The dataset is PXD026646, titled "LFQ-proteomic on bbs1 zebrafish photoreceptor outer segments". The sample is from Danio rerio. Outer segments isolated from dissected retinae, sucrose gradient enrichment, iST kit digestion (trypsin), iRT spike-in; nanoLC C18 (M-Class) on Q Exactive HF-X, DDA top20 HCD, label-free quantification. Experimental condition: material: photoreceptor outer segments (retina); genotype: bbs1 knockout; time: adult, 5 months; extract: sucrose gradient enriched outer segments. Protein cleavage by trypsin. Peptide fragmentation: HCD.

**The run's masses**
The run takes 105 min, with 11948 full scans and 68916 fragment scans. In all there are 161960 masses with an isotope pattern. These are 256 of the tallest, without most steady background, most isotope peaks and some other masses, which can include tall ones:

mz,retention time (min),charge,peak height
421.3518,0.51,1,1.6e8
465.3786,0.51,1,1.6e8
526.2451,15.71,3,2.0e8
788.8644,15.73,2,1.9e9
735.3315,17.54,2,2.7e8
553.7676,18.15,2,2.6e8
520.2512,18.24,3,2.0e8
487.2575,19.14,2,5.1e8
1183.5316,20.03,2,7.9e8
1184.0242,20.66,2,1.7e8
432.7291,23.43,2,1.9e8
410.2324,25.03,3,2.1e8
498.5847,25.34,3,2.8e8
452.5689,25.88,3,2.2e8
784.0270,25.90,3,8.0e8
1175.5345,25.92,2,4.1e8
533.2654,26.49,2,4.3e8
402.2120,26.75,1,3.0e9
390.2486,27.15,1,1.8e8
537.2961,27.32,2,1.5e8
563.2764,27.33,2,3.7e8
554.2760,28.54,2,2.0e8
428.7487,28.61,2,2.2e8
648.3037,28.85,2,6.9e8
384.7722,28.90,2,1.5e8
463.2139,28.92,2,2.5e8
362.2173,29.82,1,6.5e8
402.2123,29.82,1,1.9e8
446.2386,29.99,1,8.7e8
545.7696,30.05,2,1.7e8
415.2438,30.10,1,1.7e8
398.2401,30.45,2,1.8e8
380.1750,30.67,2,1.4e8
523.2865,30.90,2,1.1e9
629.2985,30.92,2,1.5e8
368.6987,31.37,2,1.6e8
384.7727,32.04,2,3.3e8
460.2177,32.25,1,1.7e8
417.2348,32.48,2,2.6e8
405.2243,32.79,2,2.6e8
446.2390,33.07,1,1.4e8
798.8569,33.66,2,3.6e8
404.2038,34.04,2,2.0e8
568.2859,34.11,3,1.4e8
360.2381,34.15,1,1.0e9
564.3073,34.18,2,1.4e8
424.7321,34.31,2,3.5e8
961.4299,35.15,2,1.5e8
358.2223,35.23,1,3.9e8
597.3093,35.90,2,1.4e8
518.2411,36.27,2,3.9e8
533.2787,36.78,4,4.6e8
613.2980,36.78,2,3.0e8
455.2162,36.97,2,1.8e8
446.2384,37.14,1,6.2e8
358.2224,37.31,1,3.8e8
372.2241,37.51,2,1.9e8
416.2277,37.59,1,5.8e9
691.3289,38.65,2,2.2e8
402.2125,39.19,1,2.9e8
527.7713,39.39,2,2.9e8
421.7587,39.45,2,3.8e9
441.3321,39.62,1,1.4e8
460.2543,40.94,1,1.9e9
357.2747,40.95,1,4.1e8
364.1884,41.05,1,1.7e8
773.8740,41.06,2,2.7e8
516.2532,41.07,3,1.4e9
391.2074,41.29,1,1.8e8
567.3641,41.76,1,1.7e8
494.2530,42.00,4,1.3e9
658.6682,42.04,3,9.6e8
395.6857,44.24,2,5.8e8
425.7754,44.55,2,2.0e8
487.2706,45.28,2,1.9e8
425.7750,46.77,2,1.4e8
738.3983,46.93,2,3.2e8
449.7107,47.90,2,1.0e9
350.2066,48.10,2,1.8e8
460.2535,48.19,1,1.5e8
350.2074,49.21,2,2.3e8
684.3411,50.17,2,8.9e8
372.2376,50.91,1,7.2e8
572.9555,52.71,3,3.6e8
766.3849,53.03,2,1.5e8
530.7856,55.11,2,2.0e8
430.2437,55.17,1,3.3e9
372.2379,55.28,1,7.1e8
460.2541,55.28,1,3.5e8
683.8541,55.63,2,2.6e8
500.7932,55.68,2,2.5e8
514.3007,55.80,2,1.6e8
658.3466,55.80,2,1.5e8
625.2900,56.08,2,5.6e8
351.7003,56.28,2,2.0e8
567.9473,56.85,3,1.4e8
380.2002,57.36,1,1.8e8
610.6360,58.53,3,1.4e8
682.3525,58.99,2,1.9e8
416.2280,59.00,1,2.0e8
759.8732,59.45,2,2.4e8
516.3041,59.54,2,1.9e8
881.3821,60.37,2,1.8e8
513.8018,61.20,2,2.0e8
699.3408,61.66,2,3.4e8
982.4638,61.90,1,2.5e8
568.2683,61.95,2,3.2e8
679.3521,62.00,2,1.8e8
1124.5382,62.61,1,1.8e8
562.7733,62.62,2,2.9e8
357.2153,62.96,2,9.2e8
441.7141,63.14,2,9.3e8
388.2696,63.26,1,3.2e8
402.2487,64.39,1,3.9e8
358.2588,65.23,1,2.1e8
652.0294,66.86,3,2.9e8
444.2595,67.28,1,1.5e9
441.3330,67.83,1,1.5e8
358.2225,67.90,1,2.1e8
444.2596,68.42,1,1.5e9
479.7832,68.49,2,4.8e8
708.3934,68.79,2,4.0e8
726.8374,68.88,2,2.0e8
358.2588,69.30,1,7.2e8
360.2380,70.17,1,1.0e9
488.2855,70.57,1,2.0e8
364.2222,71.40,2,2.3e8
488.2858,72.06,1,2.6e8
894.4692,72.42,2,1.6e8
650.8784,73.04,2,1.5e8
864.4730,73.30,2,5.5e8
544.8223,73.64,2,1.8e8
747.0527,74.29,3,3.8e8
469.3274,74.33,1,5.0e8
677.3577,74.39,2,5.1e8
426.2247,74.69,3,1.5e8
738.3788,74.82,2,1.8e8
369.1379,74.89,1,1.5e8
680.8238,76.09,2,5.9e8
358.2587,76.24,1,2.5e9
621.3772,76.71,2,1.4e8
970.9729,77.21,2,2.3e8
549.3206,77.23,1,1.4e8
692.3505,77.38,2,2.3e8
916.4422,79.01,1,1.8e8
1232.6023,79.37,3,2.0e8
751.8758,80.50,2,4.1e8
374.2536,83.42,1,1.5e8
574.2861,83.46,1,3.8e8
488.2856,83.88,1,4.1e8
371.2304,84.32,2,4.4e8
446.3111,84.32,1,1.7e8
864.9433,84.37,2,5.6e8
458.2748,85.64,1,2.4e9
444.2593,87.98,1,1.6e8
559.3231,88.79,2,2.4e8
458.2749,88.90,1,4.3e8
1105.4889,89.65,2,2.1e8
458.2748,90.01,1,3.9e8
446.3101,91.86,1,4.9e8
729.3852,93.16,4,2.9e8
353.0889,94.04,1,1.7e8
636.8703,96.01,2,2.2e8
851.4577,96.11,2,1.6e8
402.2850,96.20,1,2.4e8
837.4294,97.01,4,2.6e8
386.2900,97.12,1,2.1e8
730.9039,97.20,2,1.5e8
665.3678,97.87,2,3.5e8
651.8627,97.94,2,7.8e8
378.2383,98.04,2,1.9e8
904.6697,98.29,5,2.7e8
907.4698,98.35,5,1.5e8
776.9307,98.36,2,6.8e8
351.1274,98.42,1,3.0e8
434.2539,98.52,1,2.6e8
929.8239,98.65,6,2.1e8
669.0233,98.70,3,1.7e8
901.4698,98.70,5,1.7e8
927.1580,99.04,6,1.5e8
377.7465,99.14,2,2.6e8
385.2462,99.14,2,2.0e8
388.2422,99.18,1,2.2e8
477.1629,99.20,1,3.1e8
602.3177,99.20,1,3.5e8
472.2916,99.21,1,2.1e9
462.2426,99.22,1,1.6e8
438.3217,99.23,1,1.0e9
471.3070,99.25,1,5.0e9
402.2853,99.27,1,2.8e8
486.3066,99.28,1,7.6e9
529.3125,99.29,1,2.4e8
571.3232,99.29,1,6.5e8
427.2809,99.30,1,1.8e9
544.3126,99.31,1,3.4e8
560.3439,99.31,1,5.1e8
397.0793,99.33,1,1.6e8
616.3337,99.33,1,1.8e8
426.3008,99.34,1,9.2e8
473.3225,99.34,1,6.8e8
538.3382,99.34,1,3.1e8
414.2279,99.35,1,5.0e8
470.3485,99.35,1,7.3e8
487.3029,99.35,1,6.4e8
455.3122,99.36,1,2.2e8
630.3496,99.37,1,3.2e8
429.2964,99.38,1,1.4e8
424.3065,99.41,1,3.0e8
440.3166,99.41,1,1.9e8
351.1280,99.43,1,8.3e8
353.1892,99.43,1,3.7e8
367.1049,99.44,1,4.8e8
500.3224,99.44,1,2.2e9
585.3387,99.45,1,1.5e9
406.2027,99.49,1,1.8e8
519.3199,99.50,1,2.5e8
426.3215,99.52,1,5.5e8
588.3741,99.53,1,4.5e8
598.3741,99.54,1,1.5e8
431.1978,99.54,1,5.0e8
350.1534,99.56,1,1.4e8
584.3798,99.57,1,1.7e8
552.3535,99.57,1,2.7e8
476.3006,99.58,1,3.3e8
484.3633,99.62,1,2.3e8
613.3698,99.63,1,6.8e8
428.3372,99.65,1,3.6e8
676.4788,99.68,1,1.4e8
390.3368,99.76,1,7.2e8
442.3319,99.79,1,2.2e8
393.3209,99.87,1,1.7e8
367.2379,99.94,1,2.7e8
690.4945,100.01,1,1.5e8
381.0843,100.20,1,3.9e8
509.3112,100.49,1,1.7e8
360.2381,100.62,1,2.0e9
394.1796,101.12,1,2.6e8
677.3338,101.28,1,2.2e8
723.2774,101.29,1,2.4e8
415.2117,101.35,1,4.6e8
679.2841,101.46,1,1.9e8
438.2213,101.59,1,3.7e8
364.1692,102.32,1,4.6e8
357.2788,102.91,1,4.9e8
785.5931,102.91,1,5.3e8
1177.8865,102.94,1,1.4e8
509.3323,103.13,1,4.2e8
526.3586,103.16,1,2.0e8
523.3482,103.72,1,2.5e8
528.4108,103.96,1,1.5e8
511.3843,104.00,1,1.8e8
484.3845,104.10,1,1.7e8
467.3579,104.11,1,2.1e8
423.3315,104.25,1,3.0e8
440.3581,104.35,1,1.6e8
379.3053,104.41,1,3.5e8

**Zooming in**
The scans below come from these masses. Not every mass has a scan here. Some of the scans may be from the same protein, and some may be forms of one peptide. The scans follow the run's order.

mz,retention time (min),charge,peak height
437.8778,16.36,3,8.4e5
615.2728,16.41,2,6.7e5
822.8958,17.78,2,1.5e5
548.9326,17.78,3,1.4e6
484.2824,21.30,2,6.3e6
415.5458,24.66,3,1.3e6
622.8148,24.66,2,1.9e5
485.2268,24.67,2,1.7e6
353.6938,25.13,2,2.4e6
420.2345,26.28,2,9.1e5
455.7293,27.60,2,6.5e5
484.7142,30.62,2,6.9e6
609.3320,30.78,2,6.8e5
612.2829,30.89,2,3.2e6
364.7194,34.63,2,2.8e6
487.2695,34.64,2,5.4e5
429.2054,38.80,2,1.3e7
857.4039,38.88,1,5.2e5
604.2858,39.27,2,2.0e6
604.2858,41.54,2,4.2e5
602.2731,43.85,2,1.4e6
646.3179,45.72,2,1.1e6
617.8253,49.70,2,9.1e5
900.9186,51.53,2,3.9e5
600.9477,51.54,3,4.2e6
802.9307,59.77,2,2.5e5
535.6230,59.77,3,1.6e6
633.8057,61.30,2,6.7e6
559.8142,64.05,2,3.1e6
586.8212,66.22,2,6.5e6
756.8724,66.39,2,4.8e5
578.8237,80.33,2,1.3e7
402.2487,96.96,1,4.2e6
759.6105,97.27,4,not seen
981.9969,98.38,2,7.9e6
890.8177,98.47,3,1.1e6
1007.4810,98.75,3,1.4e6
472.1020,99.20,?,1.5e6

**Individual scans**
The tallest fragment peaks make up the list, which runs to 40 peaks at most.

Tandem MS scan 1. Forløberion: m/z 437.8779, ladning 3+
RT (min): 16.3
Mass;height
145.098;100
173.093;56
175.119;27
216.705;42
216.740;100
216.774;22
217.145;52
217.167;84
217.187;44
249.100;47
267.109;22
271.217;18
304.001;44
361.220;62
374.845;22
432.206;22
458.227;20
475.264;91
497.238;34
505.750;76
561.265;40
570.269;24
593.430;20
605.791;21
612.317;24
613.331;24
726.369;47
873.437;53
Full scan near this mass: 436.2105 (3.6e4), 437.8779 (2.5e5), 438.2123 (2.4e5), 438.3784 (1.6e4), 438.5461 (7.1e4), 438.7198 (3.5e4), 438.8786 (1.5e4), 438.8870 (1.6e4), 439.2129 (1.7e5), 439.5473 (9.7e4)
Proposed sequence: TAEHFNHNSVR
Estimated confidence: 0.99
Protein: Serine/threonine-protein phosphatase (ppp3cca, A0A286YA34)
Explained peaks:
175.119	y1+ +R
361.220	y3+ +SV
475.264	y4+ +N
612.317	y5+ +H
726.369	y6+ +N
873.437	y7+ +F
505.750	y8++ +H
570.269	y9++ +E
605.791	y10++ +A
173.093	b2+ +TA
497.238	y8-NH3++
561.265	y9-H2O++
145.098	a2+
432.206	p-NH3+++
249.100	int(EH-H2O)
267.109	int(EH)

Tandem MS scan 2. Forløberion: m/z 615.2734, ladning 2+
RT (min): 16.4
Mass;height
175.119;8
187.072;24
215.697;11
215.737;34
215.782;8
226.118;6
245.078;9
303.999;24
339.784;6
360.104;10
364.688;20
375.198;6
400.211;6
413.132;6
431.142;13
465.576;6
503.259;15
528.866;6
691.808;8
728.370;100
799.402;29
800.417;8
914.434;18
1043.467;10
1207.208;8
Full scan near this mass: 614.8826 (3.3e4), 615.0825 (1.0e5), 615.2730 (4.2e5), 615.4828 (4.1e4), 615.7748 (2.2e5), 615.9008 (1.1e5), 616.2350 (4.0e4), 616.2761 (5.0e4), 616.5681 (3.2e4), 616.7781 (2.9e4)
Proposed sequence: ADEDAPQQAER
Estimated confidence: 0.99
Protein: Heterogeneous nuclear ribonucleoprotein U-like protein 1 (hnrnpul1l, A0A8M1RF06)
Explained peaks:
175.119	y1+ +R
375.198	y3+ +AE
503.259	y4+ +Q
728.370	y6+ +PQ
364.688	y6++
799.402	y7+ +A
400.211	y7++
914.434	y8+ +D
187.072	b2+ +AD
431.142	b4+ +ED
413.132	b4-H2O+
226.118	int(PQ)
245.078	int(DE)
360.104	int(DED)

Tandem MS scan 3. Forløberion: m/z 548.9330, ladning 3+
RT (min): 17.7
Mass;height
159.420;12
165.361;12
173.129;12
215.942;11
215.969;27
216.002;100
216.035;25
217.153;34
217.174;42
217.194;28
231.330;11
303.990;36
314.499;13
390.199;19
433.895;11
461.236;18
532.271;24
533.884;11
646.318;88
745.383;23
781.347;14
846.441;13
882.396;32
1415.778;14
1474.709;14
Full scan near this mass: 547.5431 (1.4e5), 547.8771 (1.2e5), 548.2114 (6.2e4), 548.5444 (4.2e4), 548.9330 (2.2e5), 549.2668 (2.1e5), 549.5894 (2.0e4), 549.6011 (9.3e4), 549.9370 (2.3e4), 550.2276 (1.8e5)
Proposed sequence: DGQKPDGTTVNAANEK
Estimated confidence: 0.90
Protein: Serine/threonine-protein phosphatase (ppp3cca, A0A286YA34)
Explained peaks:
390.199	y3+ +NEK
461.236	y4+ +A
532.271	y5+ +A
646.318	y6+ +N
745.383	y7+ +V
846.441	y8+ +T
781.347	b8-H2O+
882.396	b9-H2O+

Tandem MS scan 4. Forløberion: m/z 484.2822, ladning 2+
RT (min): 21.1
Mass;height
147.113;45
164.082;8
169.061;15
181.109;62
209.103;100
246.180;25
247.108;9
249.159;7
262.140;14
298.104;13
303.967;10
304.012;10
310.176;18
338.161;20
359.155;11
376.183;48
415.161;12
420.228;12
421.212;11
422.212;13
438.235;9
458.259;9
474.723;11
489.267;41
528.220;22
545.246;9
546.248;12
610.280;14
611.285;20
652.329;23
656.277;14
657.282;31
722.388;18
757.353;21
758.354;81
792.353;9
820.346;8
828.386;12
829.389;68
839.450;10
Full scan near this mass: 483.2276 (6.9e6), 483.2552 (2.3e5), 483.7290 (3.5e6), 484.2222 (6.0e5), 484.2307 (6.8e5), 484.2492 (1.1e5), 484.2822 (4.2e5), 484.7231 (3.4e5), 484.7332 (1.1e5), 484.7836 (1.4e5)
Proposed sequence: KPANVPDVK
Estimated confidence: 0.90
Protein: Phosphodiesterase (pde6c, Q6P4P8)
Explained peaks:
147.113	y1+ +K
246.180	y2+ +V
458.259	y4+ +PD
839.450	y8+
420.228	y8++
722.388	b7+
Likely also present: HAFGDQYK (2+), giving b2+ 209.103, y2+ 310.176, y3+ 438.235, b5+ 528.220, y5+ 610.280, b6+ 656.277, y6+ 757.353, y7+ 828.386

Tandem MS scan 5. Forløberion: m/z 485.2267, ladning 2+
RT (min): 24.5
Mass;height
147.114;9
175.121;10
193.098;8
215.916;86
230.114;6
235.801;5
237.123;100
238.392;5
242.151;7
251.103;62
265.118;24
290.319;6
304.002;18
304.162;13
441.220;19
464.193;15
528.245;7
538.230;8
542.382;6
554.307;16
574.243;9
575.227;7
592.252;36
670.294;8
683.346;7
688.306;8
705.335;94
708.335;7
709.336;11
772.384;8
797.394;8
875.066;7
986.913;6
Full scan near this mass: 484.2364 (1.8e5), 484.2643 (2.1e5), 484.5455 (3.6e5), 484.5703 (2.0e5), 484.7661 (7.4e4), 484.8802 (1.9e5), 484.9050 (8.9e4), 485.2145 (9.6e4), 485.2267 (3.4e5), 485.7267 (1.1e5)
Proposed sequence: TYLQC(cam)ER
Estimated confidence: 0.99
Protein: Phosphodiesterase (pde6c, Q6P4P8)
Explained peaks:
175.121	y1+ +R
304.162	y2+ +E
464.193	y3+ +C(cam)
592.252	y4+ +Q
705.335	y5+ +L
265.118	b2+ +TY
574.243	y4-H2O+
575.227	y4-NH3+
688.306	y5-NH3+
237.123	a2+
242.151	int(LQ)

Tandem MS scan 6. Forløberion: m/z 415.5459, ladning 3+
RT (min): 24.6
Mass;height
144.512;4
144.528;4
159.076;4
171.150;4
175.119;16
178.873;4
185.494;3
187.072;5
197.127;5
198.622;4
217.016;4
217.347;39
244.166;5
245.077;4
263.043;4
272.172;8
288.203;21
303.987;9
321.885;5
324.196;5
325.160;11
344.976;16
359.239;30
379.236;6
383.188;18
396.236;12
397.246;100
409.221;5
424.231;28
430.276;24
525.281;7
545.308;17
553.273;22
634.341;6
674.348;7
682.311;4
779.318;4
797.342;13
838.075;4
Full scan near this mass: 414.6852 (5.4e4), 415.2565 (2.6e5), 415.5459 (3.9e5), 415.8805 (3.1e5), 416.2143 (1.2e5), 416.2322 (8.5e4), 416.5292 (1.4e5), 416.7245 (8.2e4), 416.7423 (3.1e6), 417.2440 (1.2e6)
Proposed sequence: EGRVEEDAALR
Estimated confidence: 0.99
Protein: Serine/threonine-protein phosphatase (ppp3cca, A0A286YA34)
Explained peaks:
175.119	y1+ +R
288.203	y2+ +L
359.239	y3+ +A
430.276	y4+ +A
545.308	y5+ +D
674.348	y6+ +E
187.072	b2+ +EG
325.160	b3-H2O+
424.231	b4-H2O+
553.273	b5-H2O+
682.311	b6-H2O+
797.342	b7-H2O+
159.076	a2+
245.077	int(ED)

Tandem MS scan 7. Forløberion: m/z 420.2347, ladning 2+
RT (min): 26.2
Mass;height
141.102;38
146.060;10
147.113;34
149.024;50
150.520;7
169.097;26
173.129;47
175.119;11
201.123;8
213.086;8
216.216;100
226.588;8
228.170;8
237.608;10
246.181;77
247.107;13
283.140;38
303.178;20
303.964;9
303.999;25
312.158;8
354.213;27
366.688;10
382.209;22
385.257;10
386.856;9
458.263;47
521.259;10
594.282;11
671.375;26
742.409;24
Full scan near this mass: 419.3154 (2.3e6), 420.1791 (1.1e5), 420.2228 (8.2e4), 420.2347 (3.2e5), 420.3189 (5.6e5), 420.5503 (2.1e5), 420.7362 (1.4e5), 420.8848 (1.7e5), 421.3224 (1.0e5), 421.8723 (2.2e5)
Compared with scan 4, the neutral mass is about 128.10 Da lighter. The peaks in common include scan 4's y1+, y2+ and y4+. Moved by the same mass: that scan's b7+ to 594.282 (b6+ here).
Proposed sequence: PANVPDVK
Estimated confidence: 0.99
Protein: Phosphodiesterase (pde6c, Q6P4P8)
Explained peaks:
147.113	y1+ +K
246.181	y2+ +V
458.263	y4+ +PD
671.375	y6+ +NV
742.409	y7+ +A
169.097	b2+ +PA
283.140	b3+ +N
382.209	b4+ +V
594.282	b6+ +PD
228.170	y2-H2O+
141.102	a2+
354.213	a4+
213.086	int(PD)
312.158	int(VPD)

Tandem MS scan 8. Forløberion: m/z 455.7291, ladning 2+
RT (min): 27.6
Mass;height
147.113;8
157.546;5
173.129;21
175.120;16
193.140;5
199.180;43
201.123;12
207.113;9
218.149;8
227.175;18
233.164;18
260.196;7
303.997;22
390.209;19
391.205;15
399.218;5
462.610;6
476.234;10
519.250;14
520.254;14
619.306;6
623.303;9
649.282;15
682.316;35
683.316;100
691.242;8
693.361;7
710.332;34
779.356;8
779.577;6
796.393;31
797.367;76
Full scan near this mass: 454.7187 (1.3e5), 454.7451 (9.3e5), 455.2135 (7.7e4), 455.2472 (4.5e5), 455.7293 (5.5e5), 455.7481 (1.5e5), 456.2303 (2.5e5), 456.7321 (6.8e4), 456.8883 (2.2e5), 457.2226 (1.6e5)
Proposed sequence: ISSFEEAK
Estimated confidence: 0.99
Protein: a variant or close relative of Serine/threonine-protein phosphatase (ppp3cca, A0A286YA34)
Explained peaks:
147.113	y1+ +K
218.149	y2+ +A
476.234	y4+ +EE
623.303	y5+ +F
710.332	y6+ +S
797.367	y7+ +S
201.123	b2+ +IS
779.356	y7-H2O+
173.129	a2+

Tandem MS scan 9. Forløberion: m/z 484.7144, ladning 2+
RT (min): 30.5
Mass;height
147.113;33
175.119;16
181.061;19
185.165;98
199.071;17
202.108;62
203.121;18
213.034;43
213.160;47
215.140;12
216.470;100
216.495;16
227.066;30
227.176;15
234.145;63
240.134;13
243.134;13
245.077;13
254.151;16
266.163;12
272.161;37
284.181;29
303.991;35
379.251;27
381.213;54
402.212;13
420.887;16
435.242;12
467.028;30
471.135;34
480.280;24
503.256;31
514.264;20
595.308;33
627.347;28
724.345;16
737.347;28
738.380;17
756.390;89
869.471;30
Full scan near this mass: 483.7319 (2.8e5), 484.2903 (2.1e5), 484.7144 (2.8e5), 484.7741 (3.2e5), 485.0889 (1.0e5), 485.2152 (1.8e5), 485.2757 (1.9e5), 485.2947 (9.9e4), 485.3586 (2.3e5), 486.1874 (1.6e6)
Proposed sequence: EDEDVFSK
Estimated confidence: 0.99
Protein: Phosphodiesterase (pde6c, Q6P4P8)
Explained peaks:
147.113	y1+ +K
234.145	y2+ +S
381.213	y3+ +F
480.280	y4+ +V
595.308	y5+ +D
724.345	y6+ +E
245.077	b2+ +ED
227.066	b2-H2O+
471.135	b4-H2O+

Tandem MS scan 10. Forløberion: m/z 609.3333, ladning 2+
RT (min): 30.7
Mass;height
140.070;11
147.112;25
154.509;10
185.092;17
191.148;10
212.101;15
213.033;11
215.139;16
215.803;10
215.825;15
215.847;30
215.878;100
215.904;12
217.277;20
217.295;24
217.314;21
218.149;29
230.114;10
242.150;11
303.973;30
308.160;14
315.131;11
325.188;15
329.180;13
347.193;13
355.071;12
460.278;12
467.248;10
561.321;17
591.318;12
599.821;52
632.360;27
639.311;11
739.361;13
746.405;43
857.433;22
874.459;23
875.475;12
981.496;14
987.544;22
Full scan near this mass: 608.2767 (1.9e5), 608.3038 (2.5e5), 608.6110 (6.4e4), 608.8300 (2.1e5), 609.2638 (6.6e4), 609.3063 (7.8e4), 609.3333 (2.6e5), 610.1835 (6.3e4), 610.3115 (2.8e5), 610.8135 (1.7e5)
Proposed sequence: QTLQNATIEAK with an M+1 precursor
Estimated confidence: 0.99
Protein: Serine/threonine-protein phosphatase (ppp3cca, A0A286YA34)
Explained peaks:
147.112	y1+ +K
218.149	y2+ +A
347.193	y3+ +E
460.278	y4+ +I
561.321	y5+ +T
632.360	y6+ +A
746.405	y7+ +N
874.459	y8+ +Q
987.544	y9+ +L
230.114	b2+ +QT
329.180	y3-H2O+
857.433	y8-NH3+
212.101	b2-H2O+
325.188	b3-H2O+
639.311	b6-NH3+
739.361	b7-H2O+
981.496	b9-H2O+
599.821	p-H2O++
215.139	int(TL)
242.150	int(LQ)

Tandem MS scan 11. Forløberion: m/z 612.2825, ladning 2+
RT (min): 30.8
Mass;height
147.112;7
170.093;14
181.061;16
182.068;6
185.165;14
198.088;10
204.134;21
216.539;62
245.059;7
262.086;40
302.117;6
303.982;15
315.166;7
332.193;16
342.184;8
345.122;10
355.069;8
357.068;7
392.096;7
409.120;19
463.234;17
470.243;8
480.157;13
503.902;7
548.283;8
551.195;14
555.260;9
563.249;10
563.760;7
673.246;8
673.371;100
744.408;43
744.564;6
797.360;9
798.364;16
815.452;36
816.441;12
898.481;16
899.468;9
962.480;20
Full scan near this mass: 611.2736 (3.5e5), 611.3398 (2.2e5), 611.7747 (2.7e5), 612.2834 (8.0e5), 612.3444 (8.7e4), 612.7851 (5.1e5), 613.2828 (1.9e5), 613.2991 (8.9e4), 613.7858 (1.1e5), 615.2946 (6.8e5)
Proposed sequence: NM(ox)M(ox)AAPLMQGK
Estimated confidence: 0.99
Protein: Phosphodiesterase (pde6c, Q6P4P8)
Explained peaks:
147.112	y1+ +K
204.134	y2+ +G
332.193	y3+ +Q
463.234	y4+ +M
673.371	y6+ +PL
744.408	y7+ +A
815.452	y8+ +A
962.480	y9+ +M(ox)
555.260	y10++ +M(ox)
262.086	b2+ +NM(ox)
409.120	b3+ +M(ox)
480.157	b4+ +A
551.195	b5+ +A
315.166	y3-NH3+
898.481	y9-CH4SO+
198.088	b2-CH4SO+
245.059	b2-NH3+
345.122	b3-CH4SO+
392.096	b3-NH3+
342.184	int(PLM)
470.243	int(PLMQ)

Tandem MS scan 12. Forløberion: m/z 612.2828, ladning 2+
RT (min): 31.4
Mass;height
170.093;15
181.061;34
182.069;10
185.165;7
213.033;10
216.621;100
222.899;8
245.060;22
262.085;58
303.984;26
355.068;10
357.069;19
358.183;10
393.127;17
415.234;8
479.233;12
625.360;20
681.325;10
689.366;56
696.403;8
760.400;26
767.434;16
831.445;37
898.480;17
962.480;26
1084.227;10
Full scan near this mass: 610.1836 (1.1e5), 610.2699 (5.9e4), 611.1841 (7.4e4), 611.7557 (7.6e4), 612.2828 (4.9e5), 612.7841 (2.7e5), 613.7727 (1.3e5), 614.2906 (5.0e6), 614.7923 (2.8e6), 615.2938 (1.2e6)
Proposed sequence: NM(ox)MAAPLM(ox)QGK
Estimated confidence: 0.99
Protein: Phosphodiesterase (pde6c, Q6P4P8)
Explained peaks:
479.233	y4+
689.366	y6+ +PL
760.400	y7+ +A
831.445	y8+ +A
962.480	y9+ +M
262.085	b2+ +NM(ox)
393.127	b3+ +M
696.403	y7-CH4SO+
898.480	y9-CH4SO+
245.060	b2-NH3+
358.183	int(PLM(ox))

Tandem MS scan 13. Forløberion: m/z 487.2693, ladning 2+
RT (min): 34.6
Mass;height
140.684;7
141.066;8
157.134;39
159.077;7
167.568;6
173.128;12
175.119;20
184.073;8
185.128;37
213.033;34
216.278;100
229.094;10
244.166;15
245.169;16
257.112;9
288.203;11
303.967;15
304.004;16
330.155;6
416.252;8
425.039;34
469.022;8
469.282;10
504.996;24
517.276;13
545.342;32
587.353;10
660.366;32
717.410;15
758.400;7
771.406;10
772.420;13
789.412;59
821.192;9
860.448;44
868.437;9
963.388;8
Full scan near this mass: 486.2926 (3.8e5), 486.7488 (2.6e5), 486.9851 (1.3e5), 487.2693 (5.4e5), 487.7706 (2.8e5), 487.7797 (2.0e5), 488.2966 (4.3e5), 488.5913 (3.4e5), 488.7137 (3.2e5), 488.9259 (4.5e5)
Proposed sequence: LAEDGTVLR
Estimated confidence: 0.99
Protein: 5'-nucleotidase domain-containing protein 1 (nt5dc1, A7MBY0)
Explained peaks:
175.119	y1+ +R
288.203	y2+ +L
545.342	y5+ +GTV
660.366	y6+ +D
789.412	y7+ +E
860.448	y8+ +A
185.128	b2+ +LA
771.406	y7-H2O+
157.134	a2+

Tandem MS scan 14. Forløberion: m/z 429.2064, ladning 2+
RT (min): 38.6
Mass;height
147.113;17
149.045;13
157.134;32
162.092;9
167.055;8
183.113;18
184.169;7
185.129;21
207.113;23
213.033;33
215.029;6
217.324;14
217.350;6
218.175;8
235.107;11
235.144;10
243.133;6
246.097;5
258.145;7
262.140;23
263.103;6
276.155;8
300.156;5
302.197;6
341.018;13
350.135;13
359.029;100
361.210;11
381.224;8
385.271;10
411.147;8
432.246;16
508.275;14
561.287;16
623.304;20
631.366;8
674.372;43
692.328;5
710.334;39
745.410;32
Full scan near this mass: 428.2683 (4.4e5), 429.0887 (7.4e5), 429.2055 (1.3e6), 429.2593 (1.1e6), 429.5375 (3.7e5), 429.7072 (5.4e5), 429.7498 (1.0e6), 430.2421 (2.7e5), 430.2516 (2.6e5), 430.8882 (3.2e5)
Proposed sequence: FSDFVDK
Estimated confidence: 0.99
Protein: Phosphodiesterase (pde6c, Q6P4P8)
Explained peaks:
147.113	y1+ +K
262.140	y2+ +D
361.210	y3+ +V
508.275	y4+ +F
623.304	y5+ +D
710.334	y6+ +S
235.107	b2+ +FS
350.135	b3+ +D
692.328	y6-H2O+
207.113	a2+

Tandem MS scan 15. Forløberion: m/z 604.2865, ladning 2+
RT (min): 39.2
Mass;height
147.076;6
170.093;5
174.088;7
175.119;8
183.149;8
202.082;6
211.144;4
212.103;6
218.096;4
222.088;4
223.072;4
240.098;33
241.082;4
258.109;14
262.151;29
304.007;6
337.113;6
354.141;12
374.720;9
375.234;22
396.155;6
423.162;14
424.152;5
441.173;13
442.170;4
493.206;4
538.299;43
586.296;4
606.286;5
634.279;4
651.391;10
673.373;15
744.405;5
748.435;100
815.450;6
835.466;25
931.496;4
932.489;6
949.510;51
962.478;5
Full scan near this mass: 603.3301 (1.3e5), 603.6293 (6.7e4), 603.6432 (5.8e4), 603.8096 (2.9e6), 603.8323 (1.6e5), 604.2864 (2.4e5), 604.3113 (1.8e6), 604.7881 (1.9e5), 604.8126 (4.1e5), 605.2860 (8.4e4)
Relative to scan 11, this peptide measures about 15.99 Da lighter. Recurring here: that scan's y6+, y7+, y8+ and y9+.
Proposed sequence: NMM(ox)AAPLMQGK
Estimated confidence: 0.90
Protein: Phosphodiesterase (pde6c, Q6P4P8)
Explained peaks:
673.373	y6+
744.405	y7+ +A
815.450	y8+ +A
962.478	y9+ +M(ox)
218.096	a2+
Likely also present: EQNSPIYISR (2+), giving y1+ 175.119, b2+ 258.109, y2+ 262.151, y3+ 375.234, y4+ 538.299, y6+ 748.435, y7+ 835.466, y8+ 949.510

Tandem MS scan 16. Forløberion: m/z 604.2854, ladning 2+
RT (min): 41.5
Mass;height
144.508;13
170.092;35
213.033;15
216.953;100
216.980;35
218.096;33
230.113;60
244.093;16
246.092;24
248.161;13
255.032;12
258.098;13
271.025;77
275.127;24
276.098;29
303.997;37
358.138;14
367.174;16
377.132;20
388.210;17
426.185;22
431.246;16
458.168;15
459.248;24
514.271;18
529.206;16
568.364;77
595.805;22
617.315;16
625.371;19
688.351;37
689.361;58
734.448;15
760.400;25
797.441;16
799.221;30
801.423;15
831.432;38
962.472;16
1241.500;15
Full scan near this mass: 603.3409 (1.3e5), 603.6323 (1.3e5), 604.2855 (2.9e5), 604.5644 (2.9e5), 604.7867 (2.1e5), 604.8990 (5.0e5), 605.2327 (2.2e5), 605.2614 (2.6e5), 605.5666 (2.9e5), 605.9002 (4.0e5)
Against scan 12, this peptide measures about 15.99 Da lighter. The peaks in common include that scan's y6+, y7+, y8+ and y9+. Moved by the same mass: scan 12's b2+ to 246.092, b3+ to 377.132.
Proposed sequence: NMMAAPLM(ox)QGK
Estimated confidence: 0.90
Protein: Phosphodiesterase (pde6c, Q6P4P8)
Explained peaks:
689.361	y6+
760.400	y7+ +A
831.432	y8+ +A
962.472	y9+ +M
246.092	b2+ +NM
377.132	b3+ +M
218.096	a2+

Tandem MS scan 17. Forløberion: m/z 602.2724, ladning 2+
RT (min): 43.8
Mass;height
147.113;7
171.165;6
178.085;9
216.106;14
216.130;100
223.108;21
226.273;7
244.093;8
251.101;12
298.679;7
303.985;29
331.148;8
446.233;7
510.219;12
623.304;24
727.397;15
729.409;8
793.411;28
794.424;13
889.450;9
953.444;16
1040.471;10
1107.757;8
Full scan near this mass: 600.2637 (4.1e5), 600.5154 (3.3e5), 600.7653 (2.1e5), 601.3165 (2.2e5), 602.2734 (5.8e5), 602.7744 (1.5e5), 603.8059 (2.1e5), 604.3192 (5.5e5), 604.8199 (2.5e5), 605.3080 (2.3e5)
Proposed sequence: YSC(cam)GLLDM(ox)TK
Estimated confidence: 0.99
Protein: Phosphodiesterase (pde6c, Q6P4P8)
Explained peaks:
147.113	y1+ +K
510.219	y4+ +DM(ox)T
623.304	y5+ +L
793.411	y7+ +GL
953.444	y8+ +C(cam)
1040.471	y9+ +S
251.101	b2+ +YS
729.409	y7-CH4SO+
223.108	a2+

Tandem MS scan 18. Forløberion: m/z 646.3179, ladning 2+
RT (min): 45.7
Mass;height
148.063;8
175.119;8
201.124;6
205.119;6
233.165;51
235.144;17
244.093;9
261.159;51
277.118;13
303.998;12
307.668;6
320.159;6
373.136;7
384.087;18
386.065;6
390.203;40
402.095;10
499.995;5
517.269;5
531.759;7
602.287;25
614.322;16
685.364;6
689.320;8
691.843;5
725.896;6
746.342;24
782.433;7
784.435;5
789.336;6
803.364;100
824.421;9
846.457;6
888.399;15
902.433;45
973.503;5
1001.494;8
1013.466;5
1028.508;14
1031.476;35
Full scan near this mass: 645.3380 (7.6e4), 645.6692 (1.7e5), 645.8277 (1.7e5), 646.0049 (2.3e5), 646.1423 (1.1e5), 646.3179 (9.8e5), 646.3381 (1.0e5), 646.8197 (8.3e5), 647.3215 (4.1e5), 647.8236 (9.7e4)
Proposed sequence: LFEVGGSPDNTR
Estimated confidence: 0.99
Protein: Serine/threonine-protein phosphatase (ppp3cca, A0A286YA34)
Explained peaks:
175.119	y1+ +R
602.287	y5+
689.320	y6+ +S
746.342	y7+ +G
803.364	y8+ +G
1031.476	y10+ +EV
261.159	b2+ +LF
390.203	b3+ +E
902.433	b9+
1013.466	y10-H2O+
233.165	a2+
277.118	int(FE)
Likely also present: DQELSPREPVVAPSTPGR (3+), giving b2+ 244.093, b3+ 373.136, y5+ 517.269, y6+ 614.322, y7+ 685.364, y8+ 784.435

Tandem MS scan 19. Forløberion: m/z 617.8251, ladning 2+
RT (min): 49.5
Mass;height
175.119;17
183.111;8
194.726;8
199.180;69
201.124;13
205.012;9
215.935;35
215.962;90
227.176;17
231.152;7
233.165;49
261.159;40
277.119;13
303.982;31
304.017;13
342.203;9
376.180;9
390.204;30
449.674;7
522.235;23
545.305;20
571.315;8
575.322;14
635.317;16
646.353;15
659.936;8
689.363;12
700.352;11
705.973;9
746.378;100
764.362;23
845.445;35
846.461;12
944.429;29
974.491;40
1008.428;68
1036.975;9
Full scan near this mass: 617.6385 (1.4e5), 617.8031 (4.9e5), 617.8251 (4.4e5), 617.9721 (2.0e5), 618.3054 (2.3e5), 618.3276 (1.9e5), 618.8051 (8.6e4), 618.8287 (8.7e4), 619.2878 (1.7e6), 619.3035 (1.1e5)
Proposed sequence: LFEVGGSPATTR
Estimated confidence: 0.99
Protein: a variant or close relative of Serine/threonine-protein phosphatase (ppp3cca, A0A286YA34)
Explained peaks:
175.119	y1+ +R
545.305	y5+
689.363	y7+ +GS
746.378	y8+ +G
845.445	y9+ +V
974.491	y10+ +E
261.159	b2+ +LF
390.204	b3+ +E
233.165	a2+

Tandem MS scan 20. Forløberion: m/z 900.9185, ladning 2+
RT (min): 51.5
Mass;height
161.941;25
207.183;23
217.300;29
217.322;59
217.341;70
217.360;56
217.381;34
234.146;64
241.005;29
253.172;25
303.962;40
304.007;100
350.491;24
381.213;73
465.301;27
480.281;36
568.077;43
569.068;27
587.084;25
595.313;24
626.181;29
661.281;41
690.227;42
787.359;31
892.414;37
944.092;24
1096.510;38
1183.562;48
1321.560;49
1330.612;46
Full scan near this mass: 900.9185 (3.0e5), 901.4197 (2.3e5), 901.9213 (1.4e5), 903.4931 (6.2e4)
Compared with scan 9, this peptide measures about 832.41 Da heavier. The peaks in common include that scan's y2+, y3+, y4+ and y5+.
Proposed sequence: VGANEFSKEDEDVFSK
Estimated confidence: 0.99
Protein: Phosphodiesterase (pde6c, Q6P4P8)
Explained peaks:
234.146	y2+ +SK
381.213	y3+ +F
480.281	y4+ +V
595.313	y5+ +D
1096.510	y9+
1183.562	y10+ +S
1330.612	y11+ +F
787.359	y13++ +NE
1321.560	b12+
661.281	b12++
892.414	p-NH3++

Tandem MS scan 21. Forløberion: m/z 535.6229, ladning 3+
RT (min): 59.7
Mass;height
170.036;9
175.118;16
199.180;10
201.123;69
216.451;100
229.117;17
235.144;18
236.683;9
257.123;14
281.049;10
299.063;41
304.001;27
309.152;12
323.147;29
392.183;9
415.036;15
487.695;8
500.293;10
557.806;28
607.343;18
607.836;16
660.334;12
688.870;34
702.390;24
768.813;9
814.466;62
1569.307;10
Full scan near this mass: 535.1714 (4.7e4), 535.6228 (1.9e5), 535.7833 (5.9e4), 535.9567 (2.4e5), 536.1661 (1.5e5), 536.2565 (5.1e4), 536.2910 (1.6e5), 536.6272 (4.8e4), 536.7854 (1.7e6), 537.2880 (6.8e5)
Proposed sequence: DLYVDGKPNTELLK
Estimated confidence: 0.90
Protein: Serine/threonine-protein phosphatase (ppp3cca, A0A286YA34)
Explained peaks:
814.466	y7+
500.293	y9++ +GK
557.806	y10++ +D
607.343	y11++ +V
688.870	y12++ +Y
229.117	b2+ +DL
392.183	b3+ +Y
201.123	a2+

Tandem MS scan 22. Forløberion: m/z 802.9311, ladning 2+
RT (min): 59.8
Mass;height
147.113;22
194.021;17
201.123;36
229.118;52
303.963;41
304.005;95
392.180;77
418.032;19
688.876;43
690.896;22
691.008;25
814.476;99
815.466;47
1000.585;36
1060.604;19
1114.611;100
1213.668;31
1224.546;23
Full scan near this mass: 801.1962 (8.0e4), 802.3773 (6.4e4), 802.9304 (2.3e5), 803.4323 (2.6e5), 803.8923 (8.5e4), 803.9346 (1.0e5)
The same neutral mass as scan 21, at another charge and at about the same time. Recurring here: scan 21's b2+, b3+, y7+ and y12++.
Proposed sequence: DLYVDGKPNTELLK
Estimated confidence: 0.90
Protein: Serine/threonine-protein phosphatase (ppp3cca, A0A286YA34)
Explained peaks:
147.113	y1+ +K
814.476	y7+
1114.611	y10+ +DGK
1213.668	y11+ +V
688.876	y12++ +Y
229.118	b2+ +DL
392.180	b3+ +Y
201.123	a2+

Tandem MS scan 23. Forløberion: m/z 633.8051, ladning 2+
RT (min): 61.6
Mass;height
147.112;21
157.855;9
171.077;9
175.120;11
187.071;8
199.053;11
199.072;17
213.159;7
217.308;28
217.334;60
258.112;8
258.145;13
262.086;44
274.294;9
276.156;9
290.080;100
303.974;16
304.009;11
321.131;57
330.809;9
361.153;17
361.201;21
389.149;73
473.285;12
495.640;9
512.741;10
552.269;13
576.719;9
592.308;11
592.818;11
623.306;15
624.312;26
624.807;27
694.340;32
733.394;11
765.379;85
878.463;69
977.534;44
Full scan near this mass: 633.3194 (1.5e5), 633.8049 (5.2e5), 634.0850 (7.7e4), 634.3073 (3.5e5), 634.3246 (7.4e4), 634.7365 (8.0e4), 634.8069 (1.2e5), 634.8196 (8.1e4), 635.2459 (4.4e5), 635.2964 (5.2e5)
Proposed sequence: C(cam)EVIAAAFEEK
Estimated confidence: 0.99
Protein: Phosphodiesterase (pde6c, Q6P4P8)
Explained peaks:
147.112	y1+ +K
276.156	y2+ +E
552.269	y4+ +FE
623.306	y5+ +A
694.340	y6+ +A
765.379	y7+ +A
878.463	y8+ +I
977.534	y9+ +V
290.080	b2+ +C(cam)E
389.149	b3+ +V
258.145	y2-H2O+
262.086	a2+
361.153	a3+
624.807	p-H2O++
213.159	int(VI)

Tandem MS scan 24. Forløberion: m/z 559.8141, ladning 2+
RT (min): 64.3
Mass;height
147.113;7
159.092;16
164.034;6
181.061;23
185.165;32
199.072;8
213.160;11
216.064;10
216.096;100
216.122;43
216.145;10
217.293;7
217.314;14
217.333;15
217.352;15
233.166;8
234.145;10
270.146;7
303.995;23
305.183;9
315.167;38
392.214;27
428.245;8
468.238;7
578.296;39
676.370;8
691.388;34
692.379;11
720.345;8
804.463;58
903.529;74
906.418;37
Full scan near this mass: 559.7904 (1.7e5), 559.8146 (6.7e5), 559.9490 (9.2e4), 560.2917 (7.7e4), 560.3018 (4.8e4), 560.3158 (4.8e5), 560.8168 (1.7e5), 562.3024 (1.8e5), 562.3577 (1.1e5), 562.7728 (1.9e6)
Proposed sequence: SQVLLWSASK
Estimated confidence: 0.99
Protein: Phosphodiesterase (pde6c, Q6P4P8)
Explained peaks:
147.113	y1+ +K
234.145	y2+ +S
305.183	y3+ +A
392.214	y4+ +S
578.296	y5+ +W
691.388	y6+ +L
804.463	y7+ +L
903.529	y8+ +V
216.096	b2+ +SQ
315.167	b3+ +V
428.245	b4+ +L
199.072	b2-NH3+
185.165	int(VL-CO)
213.160	int(VL)
159.092	imm W

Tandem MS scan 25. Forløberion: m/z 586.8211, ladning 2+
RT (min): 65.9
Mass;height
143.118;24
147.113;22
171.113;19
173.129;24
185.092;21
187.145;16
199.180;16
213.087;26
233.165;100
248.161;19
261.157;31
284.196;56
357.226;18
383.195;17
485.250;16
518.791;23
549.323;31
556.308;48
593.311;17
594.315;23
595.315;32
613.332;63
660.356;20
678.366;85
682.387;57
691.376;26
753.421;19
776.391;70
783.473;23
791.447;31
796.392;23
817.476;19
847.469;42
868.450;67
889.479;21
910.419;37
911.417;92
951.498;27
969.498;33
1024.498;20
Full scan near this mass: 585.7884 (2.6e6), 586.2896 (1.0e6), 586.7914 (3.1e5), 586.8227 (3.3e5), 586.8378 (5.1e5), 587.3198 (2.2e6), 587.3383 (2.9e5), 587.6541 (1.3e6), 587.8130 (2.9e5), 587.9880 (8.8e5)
Proposed sequence: DPLGVVM(ox)AINK
Estimated confidence: 0.90
Protein: Phosphodiesterase (pde6c, Q6P4P8)
Explained peaks:
147.113	y1+ +K
261.157	y2+ +N
691.376	y6+
847.469	y8+ +GV
213.087	b2+ +DP
383.195	b4+ +LG
783.473	y8-CH4SO+
185.092	a2+

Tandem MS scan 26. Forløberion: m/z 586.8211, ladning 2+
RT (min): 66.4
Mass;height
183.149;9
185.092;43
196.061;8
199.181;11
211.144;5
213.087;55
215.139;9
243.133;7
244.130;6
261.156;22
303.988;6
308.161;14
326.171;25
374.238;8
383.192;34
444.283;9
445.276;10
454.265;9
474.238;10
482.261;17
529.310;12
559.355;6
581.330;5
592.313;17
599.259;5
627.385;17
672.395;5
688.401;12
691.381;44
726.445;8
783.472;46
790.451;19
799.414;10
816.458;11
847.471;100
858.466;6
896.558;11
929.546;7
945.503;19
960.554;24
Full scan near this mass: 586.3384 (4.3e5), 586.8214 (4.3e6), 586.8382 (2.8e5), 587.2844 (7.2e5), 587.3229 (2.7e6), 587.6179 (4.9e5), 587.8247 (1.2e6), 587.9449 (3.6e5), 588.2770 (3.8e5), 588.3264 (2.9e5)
The same precursor as scan 25. The peaks in common include that scan's b2+, b4+, y2+, y6+ and y8+.
Proposed sequence: DPLGVVM(ox)AINK
Estimated confidence: 0.99
Protein: Phosphodiesterase (pde6c, Q6P4P8)
Explained peaks:
261.156	y2+ +NK
374.238	y3+ +I
445.276	y4+ +A
592.313	y5+ +M(ox)
691.381	y6+ +V
790.451	y7+ +V
847.471	y8+ +G
960.554	y9+ +L
529.310	y10++ +P
213.087	b2+ +DP
326.171	b3+ +L
383.192	b4+ +G
482.261	b5+ +V
581.330	b6+ +V
244.130	y2-NH3+
627.385	y6-CH4SO+
783.472	y8-CH4SO+
896.558	y9-CH4SO+
308.161	b3-H2O+
185.092	a2+
454.265	a5+
183.149	int(PL-CO)
211.144	int(PL)

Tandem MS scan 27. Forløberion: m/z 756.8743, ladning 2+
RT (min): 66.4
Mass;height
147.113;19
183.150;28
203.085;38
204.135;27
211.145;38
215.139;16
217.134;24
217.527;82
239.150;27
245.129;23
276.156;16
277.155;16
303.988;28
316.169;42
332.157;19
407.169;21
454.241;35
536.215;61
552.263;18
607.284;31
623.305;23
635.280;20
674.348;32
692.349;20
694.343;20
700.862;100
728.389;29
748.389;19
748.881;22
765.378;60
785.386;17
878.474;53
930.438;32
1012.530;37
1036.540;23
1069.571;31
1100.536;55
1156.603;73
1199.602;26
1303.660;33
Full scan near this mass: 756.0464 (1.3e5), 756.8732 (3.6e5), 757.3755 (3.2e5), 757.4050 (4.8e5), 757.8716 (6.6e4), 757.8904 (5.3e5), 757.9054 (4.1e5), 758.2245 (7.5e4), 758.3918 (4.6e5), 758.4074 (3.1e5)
Relative to scan 23, the neutral mass is about 246.14 Da heavier. Shared peaks include that scan's y1+, y2+, y4+, y5+, y6+, y7+ and y8+. Moved by the same mass: scan 23's b2+ to 536.215 (b4+ here), b3+ to 635.280 (b5+ here).
Proposed sequence: VRC(triox)EVIAAAFEEK
Estimated confidence: 0.90
Protein: Phosphodiesterase (pde6c, Q6P4P8)
Explained peaks:
147.113	y1+ +K
276.156	y2+ +E
552.263	y4+ +FE
623.305	y5+ +A
694.343	y6+ +A
765.378	y7+ +A
878.474	y8+ +I
407.169	b3+ +VRC(triox)
536.215	b4+ +E
635.280	b5+ +V
239.150	b2-NH3+
607.284	a5+

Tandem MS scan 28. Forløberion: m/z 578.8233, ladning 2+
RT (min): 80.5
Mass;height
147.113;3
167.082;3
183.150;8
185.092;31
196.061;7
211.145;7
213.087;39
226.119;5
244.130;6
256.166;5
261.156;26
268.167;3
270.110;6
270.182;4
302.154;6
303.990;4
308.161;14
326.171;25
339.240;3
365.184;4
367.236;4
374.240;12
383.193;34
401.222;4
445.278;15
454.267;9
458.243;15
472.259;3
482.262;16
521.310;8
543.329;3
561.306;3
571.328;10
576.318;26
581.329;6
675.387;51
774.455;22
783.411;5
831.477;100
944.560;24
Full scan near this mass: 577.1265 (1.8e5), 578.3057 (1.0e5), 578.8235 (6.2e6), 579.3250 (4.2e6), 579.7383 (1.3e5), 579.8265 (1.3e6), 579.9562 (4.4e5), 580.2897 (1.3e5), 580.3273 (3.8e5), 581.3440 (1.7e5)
Against scan 25, the neutral mass is about 16.00 Da lighter. Recurring here: that scan's b2+, b4+, y1+ and y2+. Moved by the same mass: that scan's y6+ to 675.387, y8+ to 831.477.
Proposed sequence: DPLGVVMAINK
Estimated confidence: 0.99
Protein: Phosphodiesterase (pde6c, Q6P4P8)
Explained peaks:
147.113	y1+ +K
261.156	y2+ +N
374.240	y3+ +I
445.278	y4+ +A
576.318	y5+ +M
675.387	y6+ +V
774.455	y7+ +V
831.477	y8+ +G
944.560	y9+ +L
521.310	y10++ +P
213.087	b2+ +DP
326.171	b3+ +L
383.193	b4+ +G
482.262	b5+ +V
581.329	b6+ +V
783.411	b8+ +MA
244.130	y2-NH3+
308.161	b3-H2O+
365.184	b4-H2O+
185.092	a2+
454.267	a5+
183.150	int(PL-CO)
211.145	int(PL)
256.166	int(GVV)
268.167	int(PLG)
270.182	int(LGV)
302.154	int(VMA)
367.236	int(PLGV)
401.222	int(VVMA)

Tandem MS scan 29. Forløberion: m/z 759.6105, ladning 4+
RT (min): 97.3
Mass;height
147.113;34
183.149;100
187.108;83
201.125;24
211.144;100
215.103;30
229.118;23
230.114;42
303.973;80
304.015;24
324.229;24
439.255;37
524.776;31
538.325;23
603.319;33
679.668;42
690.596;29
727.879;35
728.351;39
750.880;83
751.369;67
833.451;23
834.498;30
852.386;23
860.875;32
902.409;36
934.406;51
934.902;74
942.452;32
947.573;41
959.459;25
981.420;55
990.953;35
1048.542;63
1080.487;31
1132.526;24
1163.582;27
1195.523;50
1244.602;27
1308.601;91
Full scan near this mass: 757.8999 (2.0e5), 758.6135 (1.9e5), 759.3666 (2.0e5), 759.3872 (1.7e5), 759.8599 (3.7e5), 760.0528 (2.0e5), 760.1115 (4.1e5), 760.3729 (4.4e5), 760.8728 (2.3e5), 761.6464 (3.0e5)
Proposed sequence: DVTQVQEAAILFDM(ox)IQDM(ox)HSQPVMEK
Estimated confidence: 0.85
Protein: Phosphodiesterase (pde6c, Q6P4P8)
Explained peaks:
147.113	y1+ +K
603.319	y5+
860.875	y14++
934.406	y15++ +F
990.953	y16++ +L
215.103	b2+ +DV
942.452	b9+
902.409	y15-CH4SO++
187.108	a2+
934.902	y15++ isotope

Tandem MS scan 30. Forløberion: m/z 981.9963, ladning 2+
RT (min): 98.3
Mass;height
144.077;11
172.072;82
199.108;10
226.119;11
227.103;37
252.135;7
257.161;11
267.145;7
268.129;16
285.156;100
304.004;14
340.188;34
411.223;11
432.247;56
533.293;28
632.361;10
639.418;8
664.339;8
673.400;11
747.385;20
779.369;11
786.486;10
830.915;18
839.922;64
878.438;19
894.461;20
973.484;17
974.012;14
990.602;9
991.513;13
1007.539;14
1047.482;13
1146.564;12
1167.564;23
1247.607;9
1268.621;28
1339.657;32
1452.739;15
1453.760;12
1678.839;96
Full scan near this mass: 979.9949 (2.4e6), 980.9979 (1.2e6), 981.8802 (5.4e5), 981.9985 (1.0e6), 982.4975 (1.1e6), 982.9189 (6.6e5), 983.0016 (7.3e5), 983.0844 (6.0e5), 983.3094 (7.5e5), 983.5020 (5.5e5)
Proposed sequence: NGIPELATC(cam)LFDVTPTSK
Estimated confidence: 0.99
Protein: Phosphodiesterase (pde6c, Q6P4P8)
Explained peaks:
432.247	y4+
533.293	y5+ +T
632.361	y6+ +V
747.385	y7+ +D
894.461	y8+ +F
1007.539	y9+ +L
1167.564	y10+ +C(cam)
1268.621	y11+ +T
1339.657	y12+ +A
1452.739	y13+ +L
1678.839	y15+ +PE
839.922	y15++
172.072	b2+ +NG
285.156	b3+ +I
830.915	y15-H2O++
267.145	b3-H2O+
268.129	b3-NH3+
144.077	a2+
257.161	a3+
973.484	p-NH3++
199.108	int(TP)
227.103	int(PE)
340.188	int(IPE)
411.223	int(PELA)

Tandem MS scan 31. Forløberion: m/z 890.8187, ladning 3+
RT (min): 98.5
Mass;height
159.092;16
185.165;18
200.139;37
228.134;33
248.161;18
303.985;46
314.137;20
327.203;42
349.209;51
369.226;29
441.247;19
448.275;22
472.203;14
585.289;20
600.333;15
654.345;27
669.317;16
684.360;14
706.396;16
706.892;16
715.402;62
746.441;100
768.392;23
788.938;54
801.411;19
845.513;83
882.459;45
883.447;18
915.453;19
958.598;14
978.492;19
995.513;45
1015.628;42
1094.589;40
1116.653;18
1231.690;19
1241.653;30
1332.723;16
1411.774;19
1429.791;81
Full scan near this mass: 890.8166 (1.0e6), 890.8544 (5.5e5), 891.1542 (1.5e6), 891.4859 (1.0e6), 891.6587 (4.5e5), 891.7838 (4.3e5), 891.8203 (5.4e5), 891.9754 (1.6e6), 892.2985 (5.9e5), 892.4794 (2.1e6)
Proposed sequence: NLVNPQSEIVFPTDTGIVGQIVTTK
Estimated confidence: 0.99
Protein: Phosphodiesterase (pde6c, Q6P4P8)
Explained peaks:
248.161	y2+ +TK
349.209	y3+ +T
448.275	y4+ +V
746.441	y7+ +GQI
845.513	y8+ +V
958.598	y9+ +I
1015.628	y10+ +G
1116.653	y11+ +T
1231.690	y12+ +D
1332.723	y13+ +T
1429.791	y14+ +P
715.402	y14++
788.938	y15++ +F
228.134	b2+ +NL
327.203	b3+ +V
441.247	b4+ +N
995.513	b9+
1094.589	b10+ +V
1241.653	b11+ +F
1411.774	y14-H2O+
706.396	y14-H2O++
706.892	y14-NH3++
978.492	b9-NH3+
200.139	a2+
314.137	int(PTD)
472.203	int(PTDTG)
585.289	int(PTDTGI)
654.345	int(PQSEIV)

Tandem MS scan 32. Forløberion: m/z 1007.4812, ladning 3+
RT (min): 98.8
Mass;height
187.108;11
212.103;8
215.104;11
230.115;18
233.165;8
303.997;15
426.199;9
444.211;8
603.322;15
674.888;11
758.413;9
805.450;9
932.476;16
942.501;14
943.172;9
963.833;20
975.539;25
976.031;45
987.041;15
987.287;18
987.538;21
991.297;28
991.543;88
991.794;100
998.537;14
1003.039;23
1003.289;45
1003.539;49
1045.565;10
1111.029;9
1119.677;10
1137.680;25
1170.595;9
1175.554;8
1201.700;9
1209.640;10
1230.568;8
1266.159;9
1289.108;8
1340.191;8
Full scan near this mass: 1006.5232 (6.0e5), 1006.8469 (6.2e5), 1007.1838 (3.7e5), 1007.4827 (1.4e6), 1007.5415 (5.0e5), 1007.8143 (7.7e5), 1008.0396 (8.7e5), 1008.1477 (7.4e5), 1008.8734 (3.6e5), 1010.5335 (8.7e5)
Proposed sequence: DVTQVQEAAILFDMIQDM(ox)HSQPVMEK with an M+1 precursor
Estimated confidence: 0.35
Runners-up: DVTQVQEAAILFDM(ox)IQDMHSQPVMEK with an M+1 precursor - 0.20
Protein: Phosphodiesterase (pde6c, Q6P4P8), if the peptide is right
Explained peaks for the leading candidate:
603.322	y5+
215.104	b2+ +DV
444.211	b4+ +TQ
1230.568	y21-NH3++
426.199	b4-H2O+
187.108	a2+

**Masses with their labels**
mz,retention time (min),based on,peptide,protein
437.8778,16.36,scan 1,TAEHFNHNSVR,ppp3cca
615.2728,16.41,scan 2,ADEDAPQQAER,hnrnpul1l
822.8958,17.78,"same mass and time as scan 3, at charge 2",DGQKPDGTTVNAANEK,ppp3cca
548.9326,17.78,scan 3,DGQKPDGTTVNAANEK,ppp3cca
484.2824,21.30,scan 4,KPANVPDVK,pde6c
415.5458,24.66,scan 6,EGRVEEDAALR,ppp3cca
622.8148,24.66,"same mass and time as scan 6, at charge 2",EGRVEEDAALR,ppp3cca
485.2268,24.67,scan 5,TYLQC(cam)ER,pde6c
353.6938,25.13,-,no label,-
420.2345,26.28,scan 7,PANVPDVK,pde6c
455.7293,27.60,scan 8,ISSFEEAK,a variant or close relative of ppp3cca
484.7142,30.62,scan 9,EDEDVFSK,pde6c
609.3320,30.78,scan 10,QTLQNATIEAK with an M+1 precursor,ppp3cca
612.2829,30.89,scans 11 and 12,NM(ox)M(ox)AAPLMQGK,pde6c
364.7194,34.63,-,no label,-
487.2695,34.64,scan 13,LAEDGTVLR,nt5dc1
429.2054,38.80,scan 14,FSDFVDK,pde6c
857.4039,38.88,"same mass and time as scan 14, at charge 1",FSDFVDK,pde6c
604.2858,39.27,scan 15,NMM(ox)AAPLMQGK,pde6c
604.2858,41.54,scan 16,NMMAAPLM(ox)QGK,pde6c
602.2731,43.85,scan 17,YSC(cam)GLLDM(ox)TK,pde6c
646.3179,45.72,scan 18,LFEVGGSPDNTR,ppp3cca
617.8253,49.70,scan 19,LFEVGGSPATTR,a variant or close relative of ppp3cca
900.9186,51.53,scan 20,VGANEFSKEDEDVFSK,pde6c
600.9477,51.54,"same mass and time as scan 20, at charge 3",VGANEFSKEDEDVFSK,pde6c
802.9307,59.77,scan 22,DLYVDGKPNTELLK,ppp3cca
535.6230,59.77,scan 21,DLYVDGKPNTELLK,ppp3cca
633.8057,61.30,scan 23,C(cam)EVIAAAFEEK,pde6c
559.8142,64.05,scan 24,SQVLLWSASK,pde6c
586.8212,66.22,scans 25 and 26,DPLGVVM(ox)AINK,pde6c
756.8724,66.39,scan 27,VRC(triox)EVIAAAFEEK,pde6c
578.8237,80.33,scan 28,DPLGVVMAINK,pde6c
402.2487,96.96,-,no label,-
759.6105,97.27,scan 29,DVTQVQEAAILFDM(ox)IQDM(ox)HSQPVMEK,pde6c
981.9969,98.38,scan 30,NGIPELATC(cam)LFDVTPTSK,pde6c
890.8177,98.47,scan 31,NLVNPQSEIVFPTDTGIVGQIVTTK,pde6c
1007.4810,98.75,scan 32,DVTQVQEAAILFDMIQDM(ox)HSQPVMEK with an M+1 precursor (only a guess),"pde6c, if the peptide is right"
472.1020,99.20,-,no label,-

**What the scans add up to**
- Scans 1, 3, 6, 8, 10, 18, 19, 21 and 22: 8 peptides of Serine/threonine-protein phosphatase (ppp3cca, A0A286YA34) or of its close relatives.
- Scans 4, 5, 7, 9, 11, 12, 14, 15, 16, 17, 20, 23, 24, 25, 26, 27, 28, 29, 30 and 31: 15 peptides of Phosphodiesterase (pde6c, Q6P4P8). These scans cover residues 26-38, 49-74, 101-118, 122-155, 160-166, 174-211, 236-245 and 266-282 of its 852 residues. Scan 32 may belong here too.